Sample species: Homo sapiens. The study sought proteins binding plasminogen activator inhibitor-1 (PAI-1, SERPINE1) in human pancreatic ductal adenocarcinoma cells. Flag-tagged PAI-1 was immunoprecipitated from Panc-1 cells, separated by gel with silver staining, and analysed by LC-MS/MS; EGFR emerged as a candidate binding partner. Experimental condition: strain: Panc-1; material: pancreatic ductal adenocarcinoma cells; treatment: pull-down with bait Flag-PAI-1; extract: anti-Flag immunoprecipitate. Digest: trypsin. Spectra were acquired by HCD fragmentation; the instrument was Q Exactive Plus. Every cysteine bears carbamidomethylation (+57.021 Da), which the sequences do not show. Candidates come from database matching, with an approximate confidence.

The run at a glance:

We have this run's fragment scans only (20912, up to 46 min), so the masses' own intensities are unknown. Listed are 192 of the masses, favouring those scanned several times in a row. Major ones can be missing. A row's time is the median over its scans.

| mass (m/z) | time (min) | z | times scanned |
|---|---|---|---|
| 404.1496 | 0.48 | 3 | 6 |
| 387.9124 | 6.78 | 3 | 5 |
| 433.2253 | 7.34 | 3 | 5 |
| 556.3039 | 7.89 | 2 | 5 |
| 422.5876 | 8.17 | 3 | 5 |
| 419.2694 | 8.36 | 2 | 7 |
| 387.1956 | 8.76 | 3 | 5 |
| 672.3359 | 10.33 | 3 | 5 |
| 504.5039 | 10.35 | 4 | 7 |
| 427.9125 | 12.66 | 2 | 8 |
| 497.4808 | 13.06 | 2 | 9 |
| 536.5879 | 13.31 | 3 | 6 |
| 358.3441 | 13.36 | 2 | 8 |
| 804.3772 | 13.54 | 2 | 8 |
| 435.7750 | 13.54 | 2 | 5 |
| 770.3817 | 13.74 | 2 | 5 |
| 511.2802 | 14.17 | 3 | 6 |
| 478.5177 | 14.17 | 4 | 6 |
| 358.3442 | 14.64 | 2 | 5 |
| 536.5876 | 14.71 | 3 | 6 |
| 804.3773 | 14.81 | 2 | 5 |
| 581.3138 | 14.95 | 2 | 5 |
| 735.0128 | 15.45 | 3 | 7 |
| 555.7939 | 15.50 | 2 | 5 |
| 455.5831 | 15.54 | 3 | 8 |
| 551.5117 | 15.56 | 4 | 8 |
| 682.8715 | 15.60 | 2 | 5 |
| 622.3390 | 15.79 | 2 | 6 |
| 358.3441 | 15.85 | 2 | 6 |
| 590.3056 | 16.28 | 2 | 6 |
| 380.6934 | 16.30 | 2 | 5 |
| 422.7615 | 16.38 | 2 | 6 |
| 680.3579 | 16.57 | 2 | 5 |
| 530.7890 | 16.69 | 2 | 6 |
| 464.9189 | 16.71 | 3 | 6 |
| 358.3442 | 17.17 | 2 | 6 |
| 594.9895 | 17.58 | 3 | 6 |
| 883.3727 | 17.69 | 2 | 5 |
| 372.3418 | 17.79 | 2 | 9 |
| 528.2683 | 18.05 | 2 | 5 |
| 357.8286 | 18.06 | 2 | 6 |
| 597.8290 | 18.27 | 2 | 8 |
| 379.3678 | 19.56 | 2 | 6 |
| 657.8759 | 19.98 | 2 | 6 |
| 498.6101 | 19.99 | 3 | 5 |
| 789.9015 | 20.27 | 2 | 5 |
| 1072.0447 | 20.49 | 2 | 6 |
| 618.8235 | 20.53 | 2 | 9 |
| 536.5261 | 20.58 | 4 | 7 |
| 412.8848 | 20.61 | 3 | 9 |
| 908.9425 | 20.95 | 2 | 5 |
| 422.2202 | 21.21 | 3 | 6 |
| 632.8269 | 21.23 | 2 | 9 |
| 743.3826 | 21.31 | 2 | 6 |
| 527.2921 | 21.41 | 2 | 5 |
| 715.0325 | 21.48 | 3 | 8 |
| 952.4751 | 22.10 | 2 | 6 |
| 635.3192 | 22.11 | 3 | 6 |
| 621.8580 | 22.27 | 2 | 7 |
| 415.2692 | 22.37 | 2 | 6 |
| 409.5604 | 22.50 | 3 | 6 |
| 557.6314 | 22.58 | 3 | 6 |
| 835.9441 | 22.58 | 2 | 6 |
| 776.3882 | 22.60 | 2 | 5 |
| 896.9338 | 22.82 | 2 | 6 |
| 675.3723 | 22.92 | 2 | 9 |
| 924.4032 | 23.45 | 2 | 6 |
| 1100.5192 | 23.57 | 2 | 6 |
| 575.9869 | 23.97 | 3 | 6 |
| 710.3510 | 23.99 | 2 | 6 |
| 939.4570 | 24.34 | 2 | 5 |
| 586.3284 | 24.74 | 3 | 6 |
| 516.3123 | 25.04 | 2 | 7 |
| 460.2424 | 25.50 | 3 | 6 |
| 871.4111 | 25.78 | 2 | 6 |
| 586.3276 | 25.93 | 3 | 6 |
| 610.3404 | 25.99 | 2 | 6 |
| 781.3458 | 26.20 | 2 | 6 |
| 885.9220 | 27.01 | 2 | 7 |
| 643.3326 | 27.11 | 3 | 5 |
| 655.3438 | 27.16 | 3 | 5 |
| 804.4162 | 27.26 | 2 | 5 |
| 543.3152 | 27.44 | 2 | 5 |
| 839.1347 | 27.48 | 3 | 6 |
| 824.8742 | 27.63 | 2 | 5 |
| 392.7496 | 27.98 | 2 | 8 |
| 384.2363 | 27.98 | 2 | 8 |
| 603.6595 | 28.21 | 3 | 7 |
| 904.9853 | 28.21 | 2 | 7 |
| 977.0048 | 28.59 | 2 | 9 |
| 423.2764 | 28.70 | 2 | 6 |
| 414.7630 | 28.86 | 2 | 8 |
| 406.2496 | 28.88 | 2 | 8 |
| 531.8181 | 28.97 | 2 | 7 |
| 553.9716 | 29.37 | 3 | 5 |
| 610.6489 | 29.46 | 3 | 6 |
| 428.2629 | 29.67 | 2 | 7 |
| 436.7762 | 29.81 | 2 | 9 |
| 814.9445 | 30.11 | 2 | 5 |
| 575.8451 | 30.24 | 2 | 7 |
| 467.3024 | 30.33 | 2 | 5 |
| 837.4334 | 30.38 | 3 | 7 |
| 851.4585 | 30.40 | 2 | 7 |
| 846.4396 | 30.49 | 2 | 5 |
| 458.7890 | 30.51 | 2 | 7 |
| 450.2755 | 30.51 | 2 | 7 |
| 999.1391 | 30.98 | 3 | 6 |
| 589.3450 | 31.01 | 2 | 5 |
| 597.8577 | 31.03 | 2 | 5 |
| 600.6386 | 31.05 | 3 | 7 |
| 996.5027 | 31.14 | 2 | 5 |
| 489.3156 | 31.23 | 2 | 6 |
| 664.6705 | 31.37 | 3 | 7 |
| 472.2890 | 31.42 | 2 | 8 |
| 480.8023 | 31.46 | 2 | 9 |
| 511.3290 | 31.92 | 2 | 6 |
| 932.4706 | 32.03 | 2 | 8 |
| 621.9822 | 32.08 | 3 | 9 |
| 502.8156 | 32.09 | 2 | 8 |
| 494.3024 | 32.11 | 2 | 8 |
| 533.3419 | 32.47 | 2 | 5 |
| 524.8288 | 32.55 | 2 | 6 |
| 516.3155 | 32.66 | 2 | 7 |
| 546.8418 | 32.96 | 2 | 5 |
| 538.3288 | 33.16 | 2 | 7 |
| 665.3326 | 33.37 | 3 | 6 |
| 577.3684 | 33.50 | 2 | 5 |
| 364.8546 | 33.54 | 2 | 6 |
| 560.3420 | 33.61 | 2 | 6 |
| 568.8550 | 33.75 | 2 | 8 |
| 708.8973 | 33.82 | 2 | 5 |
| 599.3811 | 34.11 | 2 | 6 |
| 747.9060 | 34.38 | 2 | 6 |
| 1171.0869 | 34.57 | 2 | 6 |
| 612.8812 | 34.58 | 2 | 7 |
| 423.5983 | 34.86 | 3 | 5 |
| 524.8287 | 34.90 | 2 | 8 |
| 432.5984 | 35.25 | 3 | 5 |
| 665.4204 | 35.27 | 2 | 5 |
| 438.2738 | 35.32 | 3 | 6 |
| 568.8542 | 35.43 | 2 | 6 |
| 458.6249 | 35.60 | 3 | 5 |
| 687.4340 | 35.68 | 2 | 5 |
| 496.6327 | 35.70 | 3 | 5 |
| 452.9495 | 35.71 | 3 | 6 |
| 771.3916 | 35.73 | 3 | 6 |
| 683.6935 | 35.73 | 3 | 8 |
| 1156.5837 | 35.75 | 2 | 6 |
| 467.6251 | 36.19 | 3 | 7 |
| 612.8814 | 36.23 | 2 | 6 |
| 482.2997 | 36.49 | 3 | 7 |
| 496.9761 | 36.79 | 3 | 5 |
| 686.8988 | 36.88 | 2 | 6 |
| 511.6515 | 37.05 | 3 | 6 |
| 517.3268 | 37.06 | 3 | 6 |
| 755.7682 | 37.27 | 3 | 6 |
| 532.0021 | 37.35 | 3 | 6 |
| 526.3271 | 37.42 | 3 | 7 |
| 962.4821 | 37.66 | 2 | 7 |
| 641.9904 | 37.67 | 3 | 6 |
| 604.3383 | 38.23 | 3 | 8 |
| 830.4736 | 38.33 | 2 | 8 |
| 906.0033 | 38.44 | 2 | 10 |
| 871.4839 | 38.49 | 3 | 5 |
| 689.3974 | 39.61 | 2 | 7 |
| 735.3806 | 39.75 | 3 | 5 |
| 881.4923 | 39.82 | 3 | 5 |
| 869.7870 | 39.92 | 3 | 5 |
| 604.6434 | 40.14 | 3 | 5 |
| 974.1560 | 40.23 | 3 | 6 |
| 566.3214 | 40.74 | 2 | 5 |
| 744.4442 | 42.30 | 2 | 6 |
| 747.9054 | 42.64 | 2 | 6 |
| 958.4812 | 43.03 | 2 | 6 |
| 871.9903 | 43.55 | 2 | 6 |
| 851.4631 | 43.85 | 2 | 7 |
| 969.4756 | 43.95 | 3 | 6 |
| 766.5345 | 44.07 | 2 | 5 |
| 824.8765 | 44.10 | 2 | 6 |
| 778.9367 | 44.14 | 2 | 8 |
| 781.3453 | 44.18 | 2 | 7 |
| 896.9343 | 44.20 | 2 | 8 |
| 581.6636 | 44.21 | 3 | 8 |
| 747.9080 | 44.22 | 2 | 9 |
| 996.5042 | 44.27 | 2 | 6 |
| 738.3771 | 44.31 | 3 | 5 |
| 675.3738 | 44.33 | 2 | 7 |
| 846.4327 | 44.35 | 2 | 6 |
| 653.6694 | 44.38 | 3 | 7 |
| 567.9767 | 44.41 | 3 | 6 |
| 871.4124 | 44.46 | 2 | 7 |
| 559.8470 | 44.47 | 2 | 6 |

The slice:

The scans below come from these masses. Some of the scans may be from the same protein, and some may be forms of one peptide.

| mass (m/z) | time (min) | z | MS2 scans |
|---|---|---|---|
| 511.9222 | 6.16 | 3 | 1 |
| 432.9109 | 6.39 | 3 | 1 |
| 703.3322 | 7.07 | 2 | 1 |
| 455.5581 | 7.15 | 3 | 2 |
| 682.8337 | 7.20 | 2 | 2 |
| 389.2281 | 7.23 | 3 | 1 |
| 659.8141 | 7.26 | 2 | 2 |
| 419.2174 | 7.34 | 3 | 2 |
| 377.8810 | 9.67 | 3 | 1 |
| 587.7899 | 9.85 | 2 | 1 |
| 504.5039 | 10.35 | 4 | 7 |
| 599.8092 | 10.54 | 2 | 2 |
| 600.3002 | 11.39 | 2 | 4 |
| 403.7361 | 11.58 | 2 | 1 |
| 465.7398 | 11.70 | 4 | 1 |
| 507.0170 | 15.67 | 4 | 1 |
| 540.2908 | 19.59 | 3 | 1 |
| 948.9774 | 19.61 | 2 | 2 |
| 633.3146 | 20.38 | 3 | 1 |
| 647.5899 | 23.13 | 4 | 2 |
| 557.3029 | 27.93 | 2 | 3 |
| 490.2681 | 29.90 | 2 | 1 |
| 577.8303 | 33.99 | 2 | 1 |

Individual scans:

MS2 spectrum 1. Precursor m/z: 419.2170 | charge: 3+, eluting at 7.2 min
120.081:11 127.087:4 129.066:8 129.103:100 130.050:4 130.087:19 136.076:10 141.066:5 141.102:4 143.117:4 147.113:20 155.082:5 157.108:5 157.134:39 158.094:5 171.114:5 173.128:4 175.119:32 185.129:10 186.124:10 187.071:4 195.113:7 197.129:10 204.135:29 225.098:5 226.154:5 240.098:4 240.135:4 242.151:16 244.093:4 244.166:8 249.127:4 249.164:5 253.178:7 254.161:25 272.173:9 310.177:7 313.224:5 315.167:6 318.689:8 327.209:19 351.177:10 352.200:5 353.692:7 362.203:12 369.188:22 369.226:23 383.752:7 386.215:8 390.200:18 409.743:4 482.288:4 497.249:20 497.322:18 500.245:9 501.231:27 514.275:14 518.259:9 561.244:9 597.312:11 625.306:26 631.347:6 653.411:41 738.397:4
Annotated peaks: 147.113 y1 | 204.135 y2 | 390.200 y4 | 518.259 y5 | 631.347 y6 | 254.161 b2 | 369.188 b3 | 497.249 b4 | 249.127 b4^2+ | 625.306 b5 | 738.397 b6 | 129.103 y1-H2O | 130.087 y1-NH3 | 186.124 y2-H2O | 315.167 y3-H2O | 500.245 y5-H2O | 501.231 y5-NH3 | 351.177 b3-H2O | 597.312 a5 | 244.093 internal GEG
Best candidate: RPDQQLQGEGK
P(correct): 0.99
Protein: SERPINE1 mRNA-binding protein 1 (SERBP1, Q8NC51)
Probable second peptide in the scan: AIGVKPPR [z=2] - 175.119 y1 | 185.129 b2 | 242.151 b3 | 272.173 y2 | 369.226 y3 | 497.322 y4 | 653.411 y6

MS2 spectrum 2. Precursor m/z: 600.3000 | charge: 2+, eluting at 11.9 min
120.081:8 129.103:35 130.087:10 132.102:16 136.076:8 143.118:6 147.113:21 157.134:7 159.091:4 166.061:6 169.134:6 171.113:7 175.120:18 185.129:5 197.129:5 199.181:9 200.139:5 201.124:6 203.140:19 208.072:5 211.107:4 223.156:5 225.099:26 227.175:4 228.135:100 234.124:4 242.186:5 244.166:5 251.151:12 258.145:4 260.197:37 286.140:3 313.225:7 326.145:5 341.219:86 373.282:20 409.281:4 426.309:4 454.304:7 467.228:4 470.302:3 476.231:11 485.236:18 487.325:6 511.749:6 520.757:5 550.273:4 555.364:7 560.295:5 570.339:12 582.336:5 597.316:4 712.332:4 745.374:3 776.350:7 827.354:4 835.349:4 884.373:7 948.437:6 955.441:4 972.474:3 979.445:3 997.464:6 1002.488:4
Annotated peaks: 132.102 y1 | 203.140 y2 | 225.099 b2 | 326.145 b3 | 712.332 b6 | 827.354 b7 | 884.373 b8 | 997.464 b9 | 185.129 y2-H2O | 979.445 b9-H2O
Best candidate: SHTKEEN[Deamidated]GLAL
P(correct): 0.85
Protein: Urokinase-type plasminogen activator (PLAU, P00749)

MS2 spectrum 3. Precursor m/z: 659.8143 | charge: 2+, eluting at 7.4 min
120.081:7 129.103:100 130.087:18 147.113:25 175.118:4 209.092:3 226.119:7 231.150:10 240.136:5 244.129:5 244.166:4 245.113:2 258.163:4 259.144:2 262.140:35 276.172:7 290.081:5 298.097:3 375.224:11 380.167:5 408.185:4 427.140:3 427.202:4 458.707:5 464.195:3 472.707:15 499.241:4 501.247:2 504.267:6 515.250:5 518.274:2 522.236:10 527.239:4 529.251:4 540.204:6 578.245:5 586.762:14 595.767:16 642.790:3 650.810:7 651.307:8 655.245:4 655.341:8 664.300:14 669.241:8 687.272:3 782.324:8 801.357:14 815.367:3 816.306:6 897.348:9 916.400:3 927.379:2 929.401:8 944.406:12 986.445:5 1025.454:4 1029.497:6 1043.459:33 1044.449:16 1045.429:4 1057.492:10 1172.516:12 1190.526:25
Annotated peaks: 147.113 y1 | 262.140 y2 | 375.224 y3 | 504.267 y4 | 664.300 y5 | 801.357 y6 | 986.445 y8 | 1043.459 y9 | 522.236 y9^2+ | 1190.526 y10 | 595.767 y10^2+ | 276.172 b2 | 518.274 b5 | 815.367 b7 | 408.185 b7^2+ | 944.406 b8 | 472.707 b8^2+ | 1057.492 b9 | 529.251 b9^2+ | 1172.516 b10 | 586.762 b10^2+ | 129.103 y1-H2O | 130.087 y1-NH3 | 244.129 y2-H2O | 245.113 y2-NH3 | 1025.454 y9-H2O | 258.163 b2-H2O | 259.144 b2-NH3 | 501.247 b5-NH3 | 927.379 b8-NH3 | 464.195 b8-NH3^2+ | 578.245 b10-NH3^2+ | 1029.497 a9 | 650.810 p-H2O^2+ | 651.307 p-NH3^2+ | 290.081 internal CE | 298.097 internal HC | 380.167 internal GGQH | 427.140 internal HCE | 120.081 Imm-F
Best candidate: KFGGQHCEIDK
P(correct): 0.99
Protein: Urokinase-type plasminogen activator (PLAU, P00749)

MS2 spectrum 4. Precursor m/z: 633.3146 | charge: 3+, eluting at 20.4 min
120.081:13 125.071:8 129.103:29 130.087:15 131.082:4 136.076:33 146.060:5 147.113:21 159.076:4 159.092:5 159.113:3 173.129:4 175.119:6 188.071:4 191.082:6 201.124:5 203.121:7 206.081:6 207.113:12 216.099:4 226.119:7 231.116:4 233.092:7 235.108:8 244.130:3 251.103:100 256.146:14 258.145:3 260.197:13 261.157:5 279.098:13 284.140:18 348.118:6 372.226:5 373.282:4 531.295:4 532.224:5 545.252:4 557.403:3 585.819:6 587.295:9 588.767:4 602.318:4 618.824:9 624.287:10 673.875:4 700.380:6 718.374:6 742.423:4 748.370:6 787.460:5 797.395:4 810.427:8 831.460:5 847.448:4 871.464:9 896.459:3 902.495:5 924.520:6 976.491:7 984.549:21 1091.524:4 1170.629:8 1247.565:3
Annotated peaks: 147.113 y1 | 260.197 y2 | 373.282 y3 | 557.403 y5 | 787.460 y7 | 924.520 y8 | 531.295 y9^2+ | 673.875 y12^2+ | 810.427 y15^2+ | 279.098 b2 | 129.103 y1-H2O | 130.087 y1-NH3 | 348.118 b3-H2O | 251.103 a2 | 131.082 internal SA-CO | 159.076 internal SA | 136.076 Imm-Y
Best candidate: DYSADTLAHHN[Deamidated]DIALLK
P(correct): 0.95
Protein: Urokinase-type plasminogen activator (PLAU, P00749)

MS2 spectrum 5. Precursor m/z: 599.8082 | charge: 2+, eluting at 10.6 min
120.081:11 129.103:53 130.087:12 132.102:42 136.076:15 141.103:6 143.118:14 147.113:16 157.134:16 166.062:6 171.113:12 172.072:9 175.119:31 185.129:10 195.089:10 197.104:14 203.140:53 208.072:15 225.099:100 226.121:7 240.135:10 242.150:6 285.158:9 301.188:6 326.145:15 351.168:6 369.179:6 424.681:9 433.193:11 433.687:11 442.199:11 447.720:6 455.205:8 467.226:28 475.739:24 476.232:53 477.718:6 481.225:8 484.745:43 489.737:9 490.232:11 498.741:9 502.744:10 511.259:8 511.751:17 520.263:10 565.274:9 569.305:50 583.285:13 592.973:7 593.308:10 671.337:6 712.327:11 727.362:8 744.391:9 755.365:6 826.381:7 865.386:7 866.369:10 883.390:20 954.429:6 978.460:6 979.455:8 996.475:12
Compared with scan 2, the neutral mass is about 0.98 Da lighter. Recurring here: that scan's b2, b3, b6, y1 and y2. Shifted by that mass: that scan's b8 to 883.390, b9 to 996.475.
Annotated peaks: 132.102 y1 | 203.140 y2 | 225.099 b2 | 326.145 b3 | 583.285 b5 | 712.327 b6 | 883.390 b8 | 442.199 b8^2+ | 996.475 b9 | 498.741 b9^2+ | 185.129 y2-H2O | 727.362 y7-H2O | 565.274 b5-H2O | 865.386 b8-H2O | 866.369 b8-NH3 | 433.193 b8-H2O^2+ | 433.687 b8-NH3^2+ | 978.460 b9-H2O | 979.455 b9-NH3 | 489.737 b9-H2O^2+ | 490.232 b9-NH3^2+ | 197.104 a2 | 242.150 internal GLA | 285.158 internal NGL
Best candidate: SHTKEENGLAL
P(correct): 0.99
Protein: Urokinase-type plasminogen activator (PLAU, P00749)

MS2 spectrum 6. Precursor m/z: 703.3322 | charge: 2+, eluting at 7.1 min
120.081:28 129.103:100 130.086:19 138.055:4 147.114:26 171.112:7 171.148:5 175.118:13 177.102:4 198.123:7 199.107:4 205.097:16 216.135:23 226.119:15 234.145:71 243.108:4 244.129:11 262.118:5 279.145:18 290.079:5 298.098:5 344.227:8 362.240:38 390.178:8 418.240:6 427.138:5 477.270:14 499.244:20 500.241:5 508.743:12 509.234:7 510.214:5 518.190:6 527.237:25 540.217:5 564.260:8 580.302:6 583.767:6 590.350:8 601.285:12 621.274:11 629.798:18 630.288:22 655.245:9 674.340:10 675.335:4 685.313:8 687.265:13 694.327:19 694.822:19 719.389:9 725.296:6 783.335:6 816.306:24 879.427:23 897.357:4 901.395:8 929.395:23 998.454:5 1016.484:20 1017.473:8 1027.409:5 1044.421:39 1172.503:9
Annotated peaks: 147.114 y1 | 234.145 y2 | 362.240 y3 | 477.270 y4 | 590.350 y5 | 719.389 y6 | 879.427 y7 | 1016.484 y8 | 508.743 y8^2+ | 601.285 y10^2+ | 629.798 y11^2+ | 205.097 b2 | 262.118 b3 | 390.178 b4 | 527.237 b5 | 687.265 b6 | 816.306 b7 | 929.395 b8 | 1044.421 b9 | 1172.503 b10 | 630.288 b11^2+ | 129.103 y1-H2O | 130.086 y1-NH3 | 216.135 y2-H2O | 344.227 y3-H2O | 564.260 y9-NH3^2+ | 509.234 b5-H2O | 510.214 b5-NH3 | 1027.409 b9-NH3 | 621.274 b11-H2O^2+ | 177.102 a2 | 499.244 a5 | 901.395 a8 | 694.327 p-H2O^2+ | 694.822 p-NH3^2+ | 243.108 internal GGQ | 244.129 internal DK | 290.079 internal CE | 298.098 internal HC | 427.138 internal HCE | 518.190 internal CEID | 120.081 Imm-F
Best candidate: FGGQHCEIDKSK
P(correct): 0.99
Protein: Urokinase-type plasminogen activator (PLAU, P00749)

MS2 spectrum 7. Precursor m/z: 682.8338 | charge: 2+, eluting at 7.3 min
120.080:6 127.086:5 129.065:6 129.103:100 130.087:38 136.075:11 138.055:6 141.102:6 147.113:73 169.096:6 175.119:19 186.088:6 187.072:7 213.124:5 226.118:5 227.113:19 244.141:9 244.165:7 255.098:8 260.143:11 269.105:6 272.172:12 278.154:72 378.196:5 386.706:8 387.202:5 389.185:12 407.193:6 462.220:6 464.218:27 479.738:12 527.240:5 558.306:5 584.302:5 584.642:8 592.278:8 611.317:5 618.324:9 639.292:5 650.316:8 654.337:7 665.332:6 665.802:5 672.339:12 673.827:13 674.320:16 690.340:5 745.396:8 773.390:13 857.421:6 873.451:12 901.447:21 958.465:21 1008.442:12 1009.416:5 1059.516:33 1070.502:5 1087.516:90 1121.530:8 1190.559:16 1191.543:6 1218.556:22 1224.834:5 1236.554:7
Annotated peaks: 147.113 y1 | 278.154 y2 | 407.193 y3 | 464.218 y4 | 592.278 y5 | 1008.442 y9 | 1121.530 y10 | 244.141 b2 | 558.306 b5 | 672.339 b6 | 773.390 b7 | 387.202 b7^2+ | 901.447 b8 | 958.465 b9 | 479.738 b9^2+ | 1087.516 b10 | 1218.556 b11 | 129.103 y1-H2O | 130.087 y1-NH3 | 260.143 y2-H2O | 389.185 y3-H2O | 227.113 b2-NH3 | 654.337 b6-H2O | 378.196 b7-H2O^2+ | 745.396 a7 | 873.451 a8 | 1059.516 a10 | 1190.559 a11 | 673.827 p-H2O^2+ | 674.320 p-NH3^2+ | 186.088 internal QG | 187.072 internal GE
Best candidate: SRLNSNTQGEMK
P(correct): 0.99
Protein: Urokinase-type plasminogen activator (PLAU, P00749)

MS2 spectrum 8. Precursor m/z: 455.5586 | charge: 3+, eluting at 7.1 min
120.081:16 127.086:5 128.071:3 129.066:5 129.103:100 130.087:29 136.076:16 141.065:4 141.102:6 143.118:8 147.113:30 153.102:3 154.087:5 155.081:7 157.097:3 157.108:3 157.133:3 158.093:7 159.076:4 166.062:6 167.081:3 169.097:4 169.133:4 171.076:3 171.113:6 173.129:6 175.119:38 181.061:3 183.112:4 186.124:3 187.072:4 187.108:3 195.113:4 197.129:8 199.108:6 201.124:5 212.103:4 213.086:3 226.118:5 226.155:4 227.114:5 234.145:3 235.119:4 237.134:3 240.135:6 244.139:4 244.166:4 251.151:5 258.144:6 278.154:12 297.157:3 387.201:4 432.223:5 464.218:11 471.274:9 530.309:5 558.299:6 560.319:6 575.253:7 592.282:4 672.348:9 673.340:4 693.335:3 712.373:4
The same neutral mass as scan 7, in a different charge state and at about the same time. Shared peaks include scan 7's b2, b5, b6, b7^2+, y1, y2, y4 and y5.
Annotated peaks: 147.113 y1 | 278.154 y2 | 464.218 y4 | 592.282 y5 | 693.335 y6 | 244.139 b2 | 471.274 b4 | 558.299 b5 | 672.348 b6 | 387.201 b7^2+ | 129.103 y1-H2O | 130.087 y1-NH3 | 575.253 y5-NH3 | 227.114 b2-NH3 | 530.309 a5
Best candidate: SRLNSNTQGEMK
P(correct): 0.99
Protein: Urokinase-type plasminogen activator (PLAU, P00749)

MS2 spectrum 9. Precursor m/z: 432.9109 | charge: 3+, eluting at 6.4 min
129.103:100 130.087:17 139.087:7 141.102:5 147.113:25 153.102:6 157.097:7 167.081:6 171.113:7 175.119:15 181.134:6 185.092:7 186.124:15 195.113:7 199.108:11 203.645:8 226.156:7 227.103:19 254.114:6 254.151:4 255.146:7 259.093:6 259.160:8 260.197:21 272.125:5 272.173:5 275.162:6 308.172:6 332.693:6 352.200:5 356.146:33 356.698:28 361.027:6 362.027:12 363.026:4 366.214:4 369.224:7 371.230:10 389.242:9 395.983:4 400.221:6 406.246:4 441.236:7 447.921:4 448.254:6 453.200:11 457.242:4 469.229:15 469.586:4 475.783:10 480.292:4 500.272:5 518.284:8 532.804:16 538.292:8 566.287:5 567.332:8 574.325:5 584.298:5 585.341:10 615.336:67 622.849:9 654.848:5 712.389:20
Annotated peaks: 147.113 y1 | 260.197 y2 | 389.242 y3 | 518.284 y4 | 615.336 y5 | 308.172 y5^2+ | 712.389 y6 | 356.698 y6^2+ | 186.124 b2 | 585.341 b6 | 129.103 y1-H2O | 130.087 y1-NH3 | 371.230 y3-H2O | 500.272 y4-H2O | 480.292 b5-H2O | 567.332 b6-H2O | 332.693 b7-H2O^2+ | 254.114 internal PSS-H2O | 272.125 internal PSS | 356.146 internal PEE | 400.221 internal KPSS | 453.200 internal PPEE | 469.229 internal PEEL | 566.287 internal PPEEL
Best candidate: GKKPSSPPEELK
P(correct): 0.99
Protein: Urokinase-type plasminogen activator (PLAU, P00749)

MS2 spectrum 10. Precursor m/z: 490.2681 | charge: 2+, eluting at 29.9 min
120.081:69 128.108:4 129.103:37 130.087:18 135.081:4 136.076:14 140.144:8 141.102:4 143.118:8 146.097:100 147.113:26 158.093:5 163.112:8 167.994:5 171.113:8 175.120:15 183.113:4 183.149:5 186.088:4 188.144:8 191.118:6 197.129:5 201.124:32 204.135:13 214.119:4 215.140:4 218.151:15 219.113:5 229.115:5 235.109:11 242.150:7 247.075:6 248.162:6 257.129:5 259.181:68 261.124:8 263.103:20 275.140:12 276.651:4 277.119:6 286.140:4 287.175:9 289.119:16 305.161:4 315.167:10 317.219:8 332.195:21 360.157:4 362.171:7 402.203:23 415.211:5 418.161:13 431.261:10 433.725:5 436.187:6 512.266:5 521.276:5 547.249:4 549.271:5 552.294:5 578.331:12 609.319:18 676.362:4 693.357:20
Annotated peaks: 147.113 y1 | 218.151 y2 | 332.195 y3 | 431.261 y4 | 578.331 y5 | 693.357 y6 | 287.175 b2 | 402.203 b3 | 549.271 b4 | 129.103 y1-H2O | 130.087 y1-NH3 | 201.124 y2-NH3 | 315.167 y3-NH3 | 259.181 a2 | 521.276 a4 | 158.093 internal NA-CO | 186.088 internal NA | 214.119 internal VN | 235.109 internal FD-CO | 263.103 internal FD | 362.171 internal DFV | 120.081 Imm-F
Best candidate: [Delta:H(2)C(2)]-LFDFVNAK
P(correct): 0.90
Protein: FACT complex subunit SSRP1 (SSRP1, Q08945)

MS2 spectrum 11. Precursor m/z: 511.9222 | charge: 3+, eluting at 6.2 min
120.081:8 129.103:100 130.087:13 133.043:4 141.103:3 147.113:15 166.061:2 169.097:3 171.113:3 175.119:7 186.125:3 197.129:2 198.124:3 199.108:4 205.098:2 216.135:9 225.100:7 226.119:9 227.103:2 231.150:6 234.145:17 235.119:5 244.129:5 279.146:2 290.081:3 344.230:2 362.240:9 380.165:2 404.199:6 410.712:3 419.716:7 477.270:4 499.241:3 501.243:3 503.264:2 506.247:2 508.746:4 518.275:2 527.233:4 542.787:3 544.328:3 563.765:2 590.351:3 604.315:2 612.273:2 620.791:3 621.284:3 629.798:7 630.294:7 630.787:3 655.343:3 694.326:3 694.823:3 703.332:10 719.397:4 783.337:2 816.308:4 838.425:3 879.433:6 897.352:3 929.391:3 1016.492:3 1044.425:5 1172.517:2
Compared with scan 6, this peptide measures about 128.09 Da heavier. The peaks in common include that scan's y3, y4, y5, y6, y7, y8, y8^2+ and y11^2+. Shifted by that mass, divided by the ion's charge: scan 6's b4 to 518.275 (b5 here), b9 to 1172.517 (b10 here), b11^2+ to 694.326 (b12^2+ here).
Annotated peaks: 147.113 y1 | 234.145 y2 | 362.240 y3 | 477.270 y4 | 590.351 y5 | 719.397 y6 | 879.433 y7 | 1016.492 y8 | 508.746 y8^2+ | 629.798 y11^2+ | 703.332 y12^2+ | 518.275 b5 | 1172.517 b10 | 694.326 b12^2+ | 129.103 y1-H2O | 130.087 y1-NH3 | 216.135 y2-H2O | 344.230 y3-H2O | 563.765 y9-H2O^2+ | 620.791 y11-H2O^2+ | 621.284 y11-NH3^2+ | 694.823 y12-NH3^2+ | 501.243 b5-NH3 | 506.247 p-NH3^3+ | 120.081 Imm-F | 133.043 Imm-C(cam) | 630.294 y11^2+ isotope
Best candidate: KFGGQHCEIDKSK
P(correct): 0.99
Protein: Urokinase-type plasminogen activator (PLAU, P00749)

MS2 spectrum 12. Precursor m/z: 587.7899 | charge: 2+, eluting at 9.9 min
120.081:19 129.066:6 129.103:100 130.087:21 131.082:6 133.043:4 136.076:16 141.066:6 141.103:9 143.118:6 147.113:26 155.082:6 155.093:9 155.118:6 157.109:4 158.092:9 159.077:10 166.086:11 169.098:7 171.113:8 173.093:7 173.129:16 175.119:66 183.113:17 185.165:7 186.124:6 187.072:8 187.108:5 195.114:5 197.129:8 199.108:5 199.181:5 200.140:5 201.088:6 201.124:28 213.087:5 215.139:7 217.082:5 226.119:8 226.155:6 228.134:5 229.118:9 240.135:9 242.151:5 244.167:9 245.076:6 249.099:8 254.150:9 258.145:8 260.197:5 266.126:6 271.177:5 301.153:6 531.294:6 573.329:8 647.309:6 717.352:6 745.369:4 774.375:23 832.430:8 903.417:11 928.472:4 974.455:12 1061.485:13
Annotated peaks: 175.119 y1 | 531.294 y4 | 717.352 y6 | 774.375 y7 | 903.417 y8 | 974.455 y9 | 1061.485 y10 | 201.124 b2 | 157.109 y1-H2O | 158.092 y1-NH3 | 183.113 b2-H2O | 254.150 b3-H2O | 173.129 a2 | 244.167 a3
Best candidate: ISAEGGEQVER
P(correct): 0.99
Protein: Apolipoprotein L2 (APOL2, Q9BQE5)

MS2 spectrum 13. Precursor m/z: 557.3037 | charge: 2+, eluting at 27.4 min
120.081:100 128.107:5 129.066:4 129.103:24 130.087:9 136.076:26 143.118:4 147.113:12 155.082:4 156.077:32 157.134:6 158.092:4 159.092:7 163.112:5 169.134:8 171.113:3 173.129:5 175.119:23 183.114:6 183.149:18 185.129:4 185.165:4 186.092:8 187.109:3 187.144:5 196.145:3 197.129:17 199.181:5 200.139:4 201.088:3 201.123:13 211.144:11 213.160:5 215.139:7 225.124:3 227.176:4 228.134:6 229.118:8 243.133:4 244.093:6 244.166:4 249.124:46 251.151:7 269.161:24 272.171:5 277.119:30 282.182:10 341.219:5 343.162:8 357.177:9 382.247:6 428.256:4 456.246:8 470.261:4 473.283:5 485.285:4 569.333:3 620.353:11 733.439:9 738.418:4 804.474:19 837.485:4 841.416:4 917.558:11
Annotated peaks: 156.077 y1 | 269.161 y2 | 382.247 y3 | 738.418 y6 | 837.485 y7 | 277.119 b2 | 251.151 y2-H2O | 249.124 a2 | 341.219 internal NLI | 343.162 internal VEN | 357.177 internal ENL | 456.246 internal VENL | 470.261 internal ENLI | 120.081 Imm-F
Best candidate: FEVENLILH
P(correct): 0.99
Protein: Urokinase-type plasminogen activator (PLAU, P00749)

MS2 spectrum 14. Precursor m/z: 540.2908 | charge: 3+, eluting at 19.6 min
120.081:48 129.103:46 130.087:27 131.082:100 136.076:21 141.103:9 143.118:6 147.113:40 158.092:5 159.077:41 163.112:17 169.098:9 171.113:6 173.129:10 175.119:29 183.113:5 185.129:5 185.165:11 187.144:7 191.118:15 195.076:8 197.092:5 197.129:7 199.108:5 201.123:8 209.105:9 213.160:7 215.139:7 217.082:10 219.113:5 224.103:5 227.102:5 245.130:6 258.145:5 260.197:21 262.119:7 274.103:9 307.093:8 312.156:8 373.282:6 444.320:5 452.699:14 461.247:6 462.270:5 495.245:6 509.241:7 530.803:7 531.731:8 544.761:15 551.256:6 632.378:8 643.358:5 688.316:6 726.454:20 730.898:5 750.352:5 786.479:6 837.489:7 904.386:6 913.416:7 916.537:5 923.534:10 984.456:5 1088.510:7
Against scan 4, this peptide measures about 279.07 Da lighter. The peaks in common include that scan's y1, y2 and y3.
Annotated peaks: 147.113 y1 | 260.197 y2 | 373.282 y3 | 187.144 y3^2+ | 444.320 y4 | 786.479 y7 | 923.534 y8 | 462.270 y8^2+ | 530.803 y9^2+ | 730.898 y13^2+ | 159.077 b2 | 274.103 b3 | 531.731 b10^2+ | 129.103 y1-H2O | 130.087 y1-NH3 | 131.082 a2
Best candidate: SADTLAHHNDIALLK
P(correct): 0.99
Protein: Urokinase-type plasminogen activator (PLAU, P00749)

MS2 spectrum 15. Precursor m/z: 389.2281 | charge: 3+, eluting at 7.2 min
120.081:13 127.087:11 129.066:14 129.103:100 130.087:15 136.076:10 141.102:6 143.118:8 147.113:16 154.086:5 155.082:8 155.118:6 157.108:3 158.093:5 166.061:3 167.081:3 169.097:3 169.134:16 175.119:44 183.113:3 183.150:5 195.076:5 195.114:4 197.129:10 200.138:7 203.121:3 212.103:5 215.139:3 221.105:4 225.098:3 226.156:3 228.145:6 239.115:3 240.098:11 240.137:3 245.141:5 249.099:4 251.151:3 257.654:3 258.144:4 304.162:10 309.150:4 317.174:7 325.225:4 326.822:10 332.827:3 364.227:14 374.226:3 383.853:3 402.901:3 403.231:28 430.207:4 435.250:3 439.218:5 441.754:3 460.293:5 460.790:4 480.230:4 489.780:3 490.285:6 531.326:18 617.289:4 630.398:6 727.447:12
Annotated peaks: 175.119 y1 | 304.162 y2 | 403.231 y3 | 531.326 y4 | 630.398 y5 | 727.447 y6 | 364.227 y6^2+ | 240.098 b2 | 157.108 y1-H2O | 158.093 y1-NH3 | 257.654 y4-NH3^2+ | 212.103 a2 | 325.225 internal KPV
Best candidate: [Gln->pyro-Glu]-QQAKPVKVER
P(correct): 0.99
Protein: Hepatoma-derived growth factor-related protein 2 (HDGFL2, Q7Z4V5)

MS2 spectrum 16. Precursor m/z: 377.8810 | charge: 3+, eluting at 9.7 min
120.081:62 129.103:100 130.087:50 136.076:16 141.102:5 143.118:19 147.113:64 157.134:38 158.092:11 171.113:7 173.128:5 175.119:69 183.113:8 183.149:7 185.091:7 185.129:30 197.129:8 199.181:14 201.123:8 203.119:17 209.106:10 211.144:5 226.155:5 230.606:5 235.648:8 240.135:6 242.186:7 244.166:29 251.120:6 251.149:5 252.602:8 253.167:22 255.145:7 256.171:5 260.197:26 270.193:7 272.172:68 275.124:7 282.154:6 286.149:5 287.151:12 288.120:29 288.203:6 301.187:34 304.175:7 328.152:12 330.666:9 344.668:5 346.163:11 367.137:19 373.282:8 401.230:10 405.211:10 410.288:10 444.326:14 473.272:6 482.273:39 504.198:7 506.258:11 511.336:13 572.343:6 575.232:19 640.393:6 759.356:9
Relative to scan 14, the neutral mass is about 487.23 Da lighter. The peaks in common include that scan's y1, y2 and y3. Shifted by that mass, divided by the ion's charge: scan 14's b10^2+ to 288.120 (b5^2+ here).
Annotated peaks: 147.113 y1 | 260.197 y2 | 373.282 y3 | 209.106 b2 | 346.163 b3 | 230.606 b4^2+ | 575.232 b5 | 288.120 b5^2+ | 759.356 b7 | 129.103 y1-H2O | 130.087 y1-NH3 | 242.186 y2-H2O | 328.152 b3-H2O | 367.137 internal HND | 504.198 internal HHND
Best candidate: AHHNDIALLK
P(correct): 0.99
Protein: Urokinase-type plasminogen activator (PLAU, P00749)

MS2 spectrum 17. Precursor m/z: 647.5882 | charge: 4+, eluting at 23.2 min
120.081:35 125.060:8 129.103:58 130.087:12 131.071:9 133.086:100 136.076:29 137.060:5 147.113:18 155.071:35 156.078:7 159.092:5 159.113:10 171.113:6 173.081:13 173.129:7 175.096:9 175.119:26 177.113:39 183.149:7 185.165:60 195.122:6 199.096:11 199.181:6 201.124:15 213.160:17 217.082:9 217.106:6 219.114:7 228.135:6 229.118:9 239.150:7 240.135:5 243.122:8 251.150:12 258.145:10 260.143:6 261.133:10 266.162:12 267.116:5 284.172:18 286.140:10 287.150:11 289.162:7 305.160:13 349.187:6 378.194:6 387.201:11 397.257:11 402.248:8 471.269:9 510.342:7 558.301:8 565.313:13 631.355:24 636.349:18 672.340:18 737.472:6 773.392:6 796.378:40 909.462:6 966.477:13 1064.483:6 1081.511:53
Against scan 8, the neutral mass is about 1222.67 Da heavier. Recurring here: scan 8's b4, b5, b6, b7^2+ and y1.
Annotated peaks: 147.113 y1 | 284.172 y2 | 397.257 y3 | 510.342 y4 | 737.472 y6 | 471.269 b4 | 558.301 b5 | 672.340 b6 | 773.392 b7 | 387.201 b7^2+ | 129.103 y1-H2O | 130.087 y1-NH3 | 266.162 y2-H2O | 378.194 b7-H2O^2+ | 120.081 Imm-F
Best candidate: SRLNSNTQGEMKFEVENLILHK
P(correct): 0.90
Protein: Urokinase-type plasminogen activator (PLAU, P00749)

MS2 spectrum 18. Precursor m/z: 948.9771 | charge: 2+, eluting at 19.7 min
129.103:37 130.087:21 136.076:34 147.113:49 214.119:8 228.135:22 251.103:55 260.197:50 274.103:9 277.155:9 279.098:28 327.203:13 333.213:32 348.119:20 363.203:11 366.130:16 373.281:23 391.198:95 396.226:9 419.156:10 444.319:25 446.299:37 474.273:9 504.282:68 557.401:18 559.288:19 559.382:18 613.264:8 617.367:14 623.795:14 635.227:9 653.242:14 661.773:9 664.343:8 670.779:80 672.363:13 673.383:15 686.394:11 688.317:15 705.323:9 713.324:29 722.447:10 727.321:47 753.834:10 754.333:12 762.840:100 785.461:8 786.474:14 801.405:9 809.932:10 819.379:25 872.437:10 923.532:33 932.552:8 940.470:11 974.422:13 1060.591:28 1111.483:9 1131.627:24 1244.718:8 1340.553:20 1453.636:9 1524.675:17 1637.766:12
Relative to scan 4, this peptide measures about 0.98 Da lighter. Recurring here: that scan's b2, y1, y2, y3 and y5. Shifted by that mass, divided by the ion's charge: scan 4's y7 to 786.474, y8 to 923.532, y12^2+ to 673.383, y15^2+ to 809.932.
Annotated peaks: 147.113 y1 | 260.197 y2 | 373.281 y3 | 444.319 y4 | 557.401 y5 | 786.474 y7 | 923.532 y8 | 1060.591 y9 | 1131.627 y10 | 1244.718 y11 | 673.383 y12^2+ | 809.932 y15^2+ | 279.098 b2 | 366.130 b3 | 653.242 b6 | 974.422 b9 | 1111.483 b10 | 613.264 b11^2+ | 1340.553 b12 | 670.779 b12^2+ | 1453.636 b13 | 727.321 b13^2+ | 1524.675 b14 | 762.840 b14^2+ | 1637.766 b15 | 819.379 b15^2+ | 129.103 y1-H2O | 130.087 y1-NH3 | 348.119 b3-H2O | 419.156 b4-H2O | 635.227 b6-H2O | 661.773 b12-H2O^2+ | 753.834 b14-H2O^2+ | 754.333 b14-NH3^2+ | 251.103 a2 | 940.470 p-NH3^2+ | 274.103 internal SAD | 136.076 Imm-Y
Best candidate: DYSADTLAHHNDIALLK
P(correct): 0.99
Protein: Urokinase-type plasminogen activator (PLAU, P00749)

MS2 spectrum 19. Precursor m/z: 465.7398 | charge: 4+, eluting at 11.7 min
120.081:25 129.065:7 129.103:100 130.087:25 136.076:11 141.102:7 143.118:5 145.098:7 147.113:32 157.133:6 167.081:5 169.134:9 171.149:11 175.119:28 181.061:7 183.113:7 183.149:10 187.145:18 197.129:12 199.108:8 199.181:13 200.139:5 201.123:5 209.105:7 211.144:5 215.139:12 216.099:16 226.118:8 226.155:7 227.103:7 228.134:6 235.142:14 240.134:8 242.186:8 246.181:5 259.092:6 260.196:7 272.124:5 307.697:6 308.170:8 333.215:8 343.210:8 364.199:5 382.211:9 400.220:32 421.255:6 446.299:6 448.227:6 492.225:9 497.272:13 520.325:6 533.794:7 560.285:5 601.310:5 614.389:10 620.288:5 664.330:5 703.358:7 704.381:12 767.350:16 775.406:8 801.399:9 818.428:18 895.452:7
Annotated peaks: 147.113 y1 | 492.225 y4 | 620.288 y5 | 767.350 y6 | 895.452 y7 | 448.227 y7^2+ | 226.155 b2 | 400.220 b4 | 497.272 b5 | 129.103 y1-H2O | 130.087 y1-NH3 | 560.285 y9-H2O^2+ | 382.211 b4-H2O | 240.134 b5-H2O^2+ | 272.124 internal PSS | 120.081 Imm-F
Best candidate: KPSSPPEELKFQCGQK
P(correct): 0.99
Protein: Urokinase-type plasminogen activator (PLAU, P00749)
Probable second peptide in the scan: INEEISVK [z=2] - 228.134 b2 | 246.181 y2 | 333.215 y3 | 446.299 y4 | 704.381 y6 | 818.428 y7

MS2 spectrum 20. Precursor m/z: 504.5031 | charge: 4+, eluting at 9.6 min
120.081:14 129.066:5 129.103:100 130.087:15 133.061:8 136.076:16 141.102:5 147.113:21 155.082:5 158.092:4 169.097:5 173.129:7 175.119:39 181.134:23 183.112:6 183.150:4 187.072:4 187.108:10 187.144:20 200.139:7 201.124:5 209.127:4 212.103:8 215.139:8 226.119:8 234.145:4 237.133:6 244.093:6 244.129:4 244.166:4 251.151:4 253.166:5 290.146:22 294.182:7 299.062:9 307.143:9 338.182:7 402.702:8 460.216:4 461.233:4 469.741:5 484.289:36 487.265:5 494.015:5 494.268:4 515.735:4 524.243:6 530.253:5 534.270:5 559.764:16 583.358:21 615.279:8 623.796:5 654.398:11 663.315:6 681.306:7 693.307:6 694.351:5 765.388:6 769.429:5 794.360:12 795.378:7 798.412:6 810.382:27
Annotated peaks: nothing assigned
Best candidate: no peptide assigned

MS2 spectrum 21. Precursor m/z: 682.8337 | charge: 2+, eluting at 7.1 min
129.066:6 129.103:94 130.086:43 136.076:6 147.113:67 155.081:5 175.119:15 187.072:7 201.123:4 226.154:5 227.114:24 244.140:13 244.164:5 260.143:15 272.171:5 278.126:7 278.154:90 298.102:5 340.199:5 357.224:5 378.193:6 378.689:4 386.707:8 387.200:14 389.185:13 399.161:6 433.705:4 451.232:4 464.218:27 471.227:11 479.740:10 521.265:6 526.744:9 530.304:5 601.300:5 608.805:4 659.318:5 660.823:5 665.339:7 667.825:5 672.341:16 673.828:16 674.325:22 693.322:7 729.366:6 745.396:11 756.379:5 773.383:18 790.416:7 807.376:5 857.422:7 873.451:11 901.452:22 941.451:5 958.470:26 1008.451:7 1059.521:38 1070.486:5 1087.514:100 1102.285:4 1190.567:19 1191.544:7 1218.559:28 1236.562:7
The same precursor as scan 7 and at about the same time. Recurring here: that scan's b9, b9^2+, b10, b11, y1, y2, y4 and y9.
Annotated peaks: 147.113 y1 | 278.154 y2 | 464.218 y4 | 693.322 y6 | 807.376 y7 | 1008.451 y9 | 244.140 b2 | 357.224 b3 | 672.341 b6 | 773.383 b7 | 387.200 b7^2+ | 901.452 b8 | 451.232 b8^2+ | 958.470 b9 | 479.740 b9^2+ | 1087.514 b10 | 1218.559 b11 | 129.103 y1-H2O | 130.086 y1-NH3 | 260.143 y2-H2O | 389.185 y3-H2O | 227.114 b2-NH3 | 340.199 b3-NH3 | 378.193 b7-H2O^2+ | 378.689 b7-NH3^2+ | 941.451 b9-NH3 | 471.227 b9-NH3^2+ | 1070.486 b10-NH3 | 745.396 a7 | 873.451 a8 | 1059.521 a10 | 1190.567 a11 | 673.828 p-H2O^2+ | 674.325 p-NH3^2+ | 187.072 internal GE
Best candidate: SRLNSNTQGEMK
P(correct): 0.99
Protein: Urokinase-type plasminogen activator (PLAU, P00749)

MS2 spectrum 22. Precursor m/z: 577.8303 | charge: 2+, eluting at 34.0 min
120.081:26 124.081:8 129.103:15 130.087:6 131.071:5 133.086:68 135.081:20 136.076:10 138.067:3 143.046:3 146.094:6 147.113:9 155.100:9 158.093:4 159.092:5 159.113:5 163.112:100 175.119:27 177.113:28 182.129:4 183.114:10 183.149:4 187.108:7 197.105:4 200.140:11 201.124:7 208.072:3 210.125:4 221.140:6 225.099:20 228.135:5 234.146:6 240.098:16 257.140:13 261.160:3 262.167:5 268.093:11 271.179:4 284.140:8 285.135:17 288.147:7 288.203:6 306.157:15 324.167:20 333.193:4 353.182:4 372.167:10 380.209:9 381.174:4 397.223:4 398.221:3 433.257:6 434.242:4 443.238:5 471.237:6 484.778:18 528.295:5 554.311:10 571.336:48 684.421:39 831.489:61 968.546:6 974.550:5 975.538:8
Annotated peaks: 175.119 y1 | 288.203 y2 | 571.336 y4 | 684.421 y5 | 831.489 y6 | 968.546 y7 | 484.778 y7^2+ | 528.295 y8^2+ | 187.108 b2 | 324.167 b3 | 471.237 b4 | 158.093 y1-NH3 | 271.179 y2-NH3 | 554.311 y4-NH3 | 306.157 b3-H2O | 159.113 a2 | 443.238 a4 | 372.167 internal SHF | 397.223 internal LPW | 398.221 internal HFL | 120.081 Imm-F | 159.092 Imm-W
Best candidate: VSHFLPWIR
P(correct): 0.99
Protein: Urokinase-type plasminogen activator (PLAU, P00749)

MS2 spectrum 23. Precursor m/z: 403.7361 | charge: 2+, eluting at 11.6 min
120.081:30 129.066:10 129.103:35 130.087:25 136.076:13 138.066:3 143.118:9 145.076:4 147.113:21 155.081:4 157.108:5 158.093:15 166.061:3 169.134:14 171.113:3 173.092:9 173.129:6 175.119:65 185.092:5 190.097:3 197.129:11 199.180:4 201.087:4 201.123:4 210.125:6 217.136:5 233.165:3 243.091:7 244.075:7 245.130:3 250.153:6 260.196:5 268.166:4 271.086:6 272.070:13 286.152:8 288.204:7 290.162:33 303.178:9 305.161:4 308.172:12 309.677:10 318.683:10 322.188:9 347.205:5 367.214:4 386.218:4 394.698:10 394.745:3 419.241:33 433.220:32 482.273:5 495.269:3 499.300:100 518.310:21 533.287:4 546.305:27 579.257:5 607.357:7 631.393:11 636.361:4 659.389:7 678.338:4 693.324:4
Annotated peaks: 175.119 y1 | 518.310 b4 | 157.108 y1-H2O | 158.093 y1-NH3 | 197.129 b2-H2O | 120.081 Imm-F
Best candidate: TLRFGGR
P(correct): 0.35
Protein: Unconventional myosin-XV (MYO15A, Q9UKN7), if the peptide is right

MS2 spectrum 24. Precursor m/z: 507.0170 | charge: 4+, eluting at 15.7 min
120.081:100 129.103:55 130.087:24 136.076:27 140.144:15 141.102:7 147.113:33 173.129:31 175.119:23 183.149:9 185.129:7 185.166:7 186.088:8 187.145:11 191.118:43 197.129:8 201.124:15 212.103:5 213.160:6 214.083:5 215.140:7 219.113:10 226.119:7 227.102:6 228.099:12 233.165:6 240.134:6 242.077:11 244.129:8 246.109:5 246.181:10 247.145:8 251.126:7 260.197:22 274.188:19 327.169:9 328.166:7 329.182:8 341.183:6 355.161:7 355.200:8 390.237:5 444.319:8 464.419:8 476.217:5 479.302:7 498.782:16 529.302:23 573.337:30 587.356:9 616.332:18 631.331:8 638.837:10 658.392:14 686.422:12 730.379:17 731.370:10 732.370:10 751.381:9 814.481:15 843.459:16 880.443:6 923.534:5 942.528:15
Relative to scan 18, this peptide measures about 128.10 Da heavier. The peaks in common include scan 18's y1, y2, y4 and y8.
Annotated peaks: 147.113 y1 | 260.197 y2 | 187.145 y3^2+ | 444.319 y4 | 923.534 y8 | 244.129 b2 | 129.103 y1-H2O | 130.087 y1-NH3 | 226.119 b2-H2O | 227.102 b2-NH3 | 476.217 b4-H2O | 136.076 Imm-Y
Best candidate: KDYSADTLAHHNDIALLK
P(correct): 0.90
Protein: Urokinase-type plasminogen activator (PLAU, P00749)

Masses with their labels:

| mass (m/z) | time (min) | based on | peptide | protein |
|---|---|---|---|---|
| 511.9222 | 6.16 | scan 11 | KFGGQHCEIDKSK | PLAU |
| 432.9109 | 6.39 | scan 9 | GKKPSSPPEELK | PLAU |
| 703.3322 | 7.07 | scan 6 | FGGQHCEIDKSK | PLAU |
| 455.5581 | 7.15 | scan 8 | SRLNSNTQGEMK | PLAU |
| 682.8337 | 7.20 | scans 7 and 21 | SRLNSNTQGEMK | PLAU |
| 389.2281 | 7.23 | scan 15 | [Gln->pyro-Glu]-QQAKPVKVER | HDGFL2 |
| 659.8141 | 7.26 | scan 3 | KFGGQHCEIDK | PLAU |
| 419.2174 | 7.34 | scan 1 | RPDQQLQGEGK | SERBP1 |
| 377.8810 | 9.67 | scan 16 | AHHNDIALLK | PLAU |
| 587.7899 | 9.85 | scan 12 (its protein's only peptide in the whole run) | ISAEGGEQVER | APOL2 (rests on one peptide) |
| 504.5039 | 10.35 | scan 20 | no label | - |
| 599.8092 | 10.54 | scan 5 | SHTKEENGLAL | PLAU |
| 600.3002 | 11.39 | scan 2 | SHTKEEN[Deamidated]GLAL | PLAU |
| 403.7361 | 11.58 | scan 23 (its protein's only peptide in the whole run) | TLRFGGR (only a guess) | MYO15A, if the peptide is right (rests on one peptide) |
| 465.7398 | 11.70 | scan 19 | KPSSPPEELKFQCGQK | PLAU |
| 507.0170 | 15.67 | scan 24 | KDYSADTLAHHNDIALLK | PLAU |
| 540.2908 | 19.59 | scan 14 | SADTLAHHNDIALLK | PLAU |
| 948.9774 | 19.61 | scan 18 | DYSADTLAHHNDIALLK | PLAU |
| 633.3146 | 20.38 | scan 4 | DYSADTLAHHN[Deamidated]DIALLK | PLAU |
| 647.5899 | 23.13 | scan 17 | SRLNSNTQGEMKFEVENLILHK | PLAU |
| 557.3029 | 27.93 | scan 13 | FEVENLILH | PLAU |
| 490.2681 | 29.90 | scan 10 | [Delta:H(2)C(2)]-LFDFVNAK | SSRP1 |
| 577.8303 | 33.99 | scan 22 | VSHFLPWIR | PLAU |

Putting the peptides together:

- Scans 2, 3, 4, 5, 6, 7, 8, 9, 11, 13, 14, 16, 17, 18, 19, 21, 22 and 24: 14 peptides of Urokinase-type plasminogen activator (PLAU, P00749). These scans cover residues 56-68, 154-171, 242-280 and 412-431 of its 431 residues.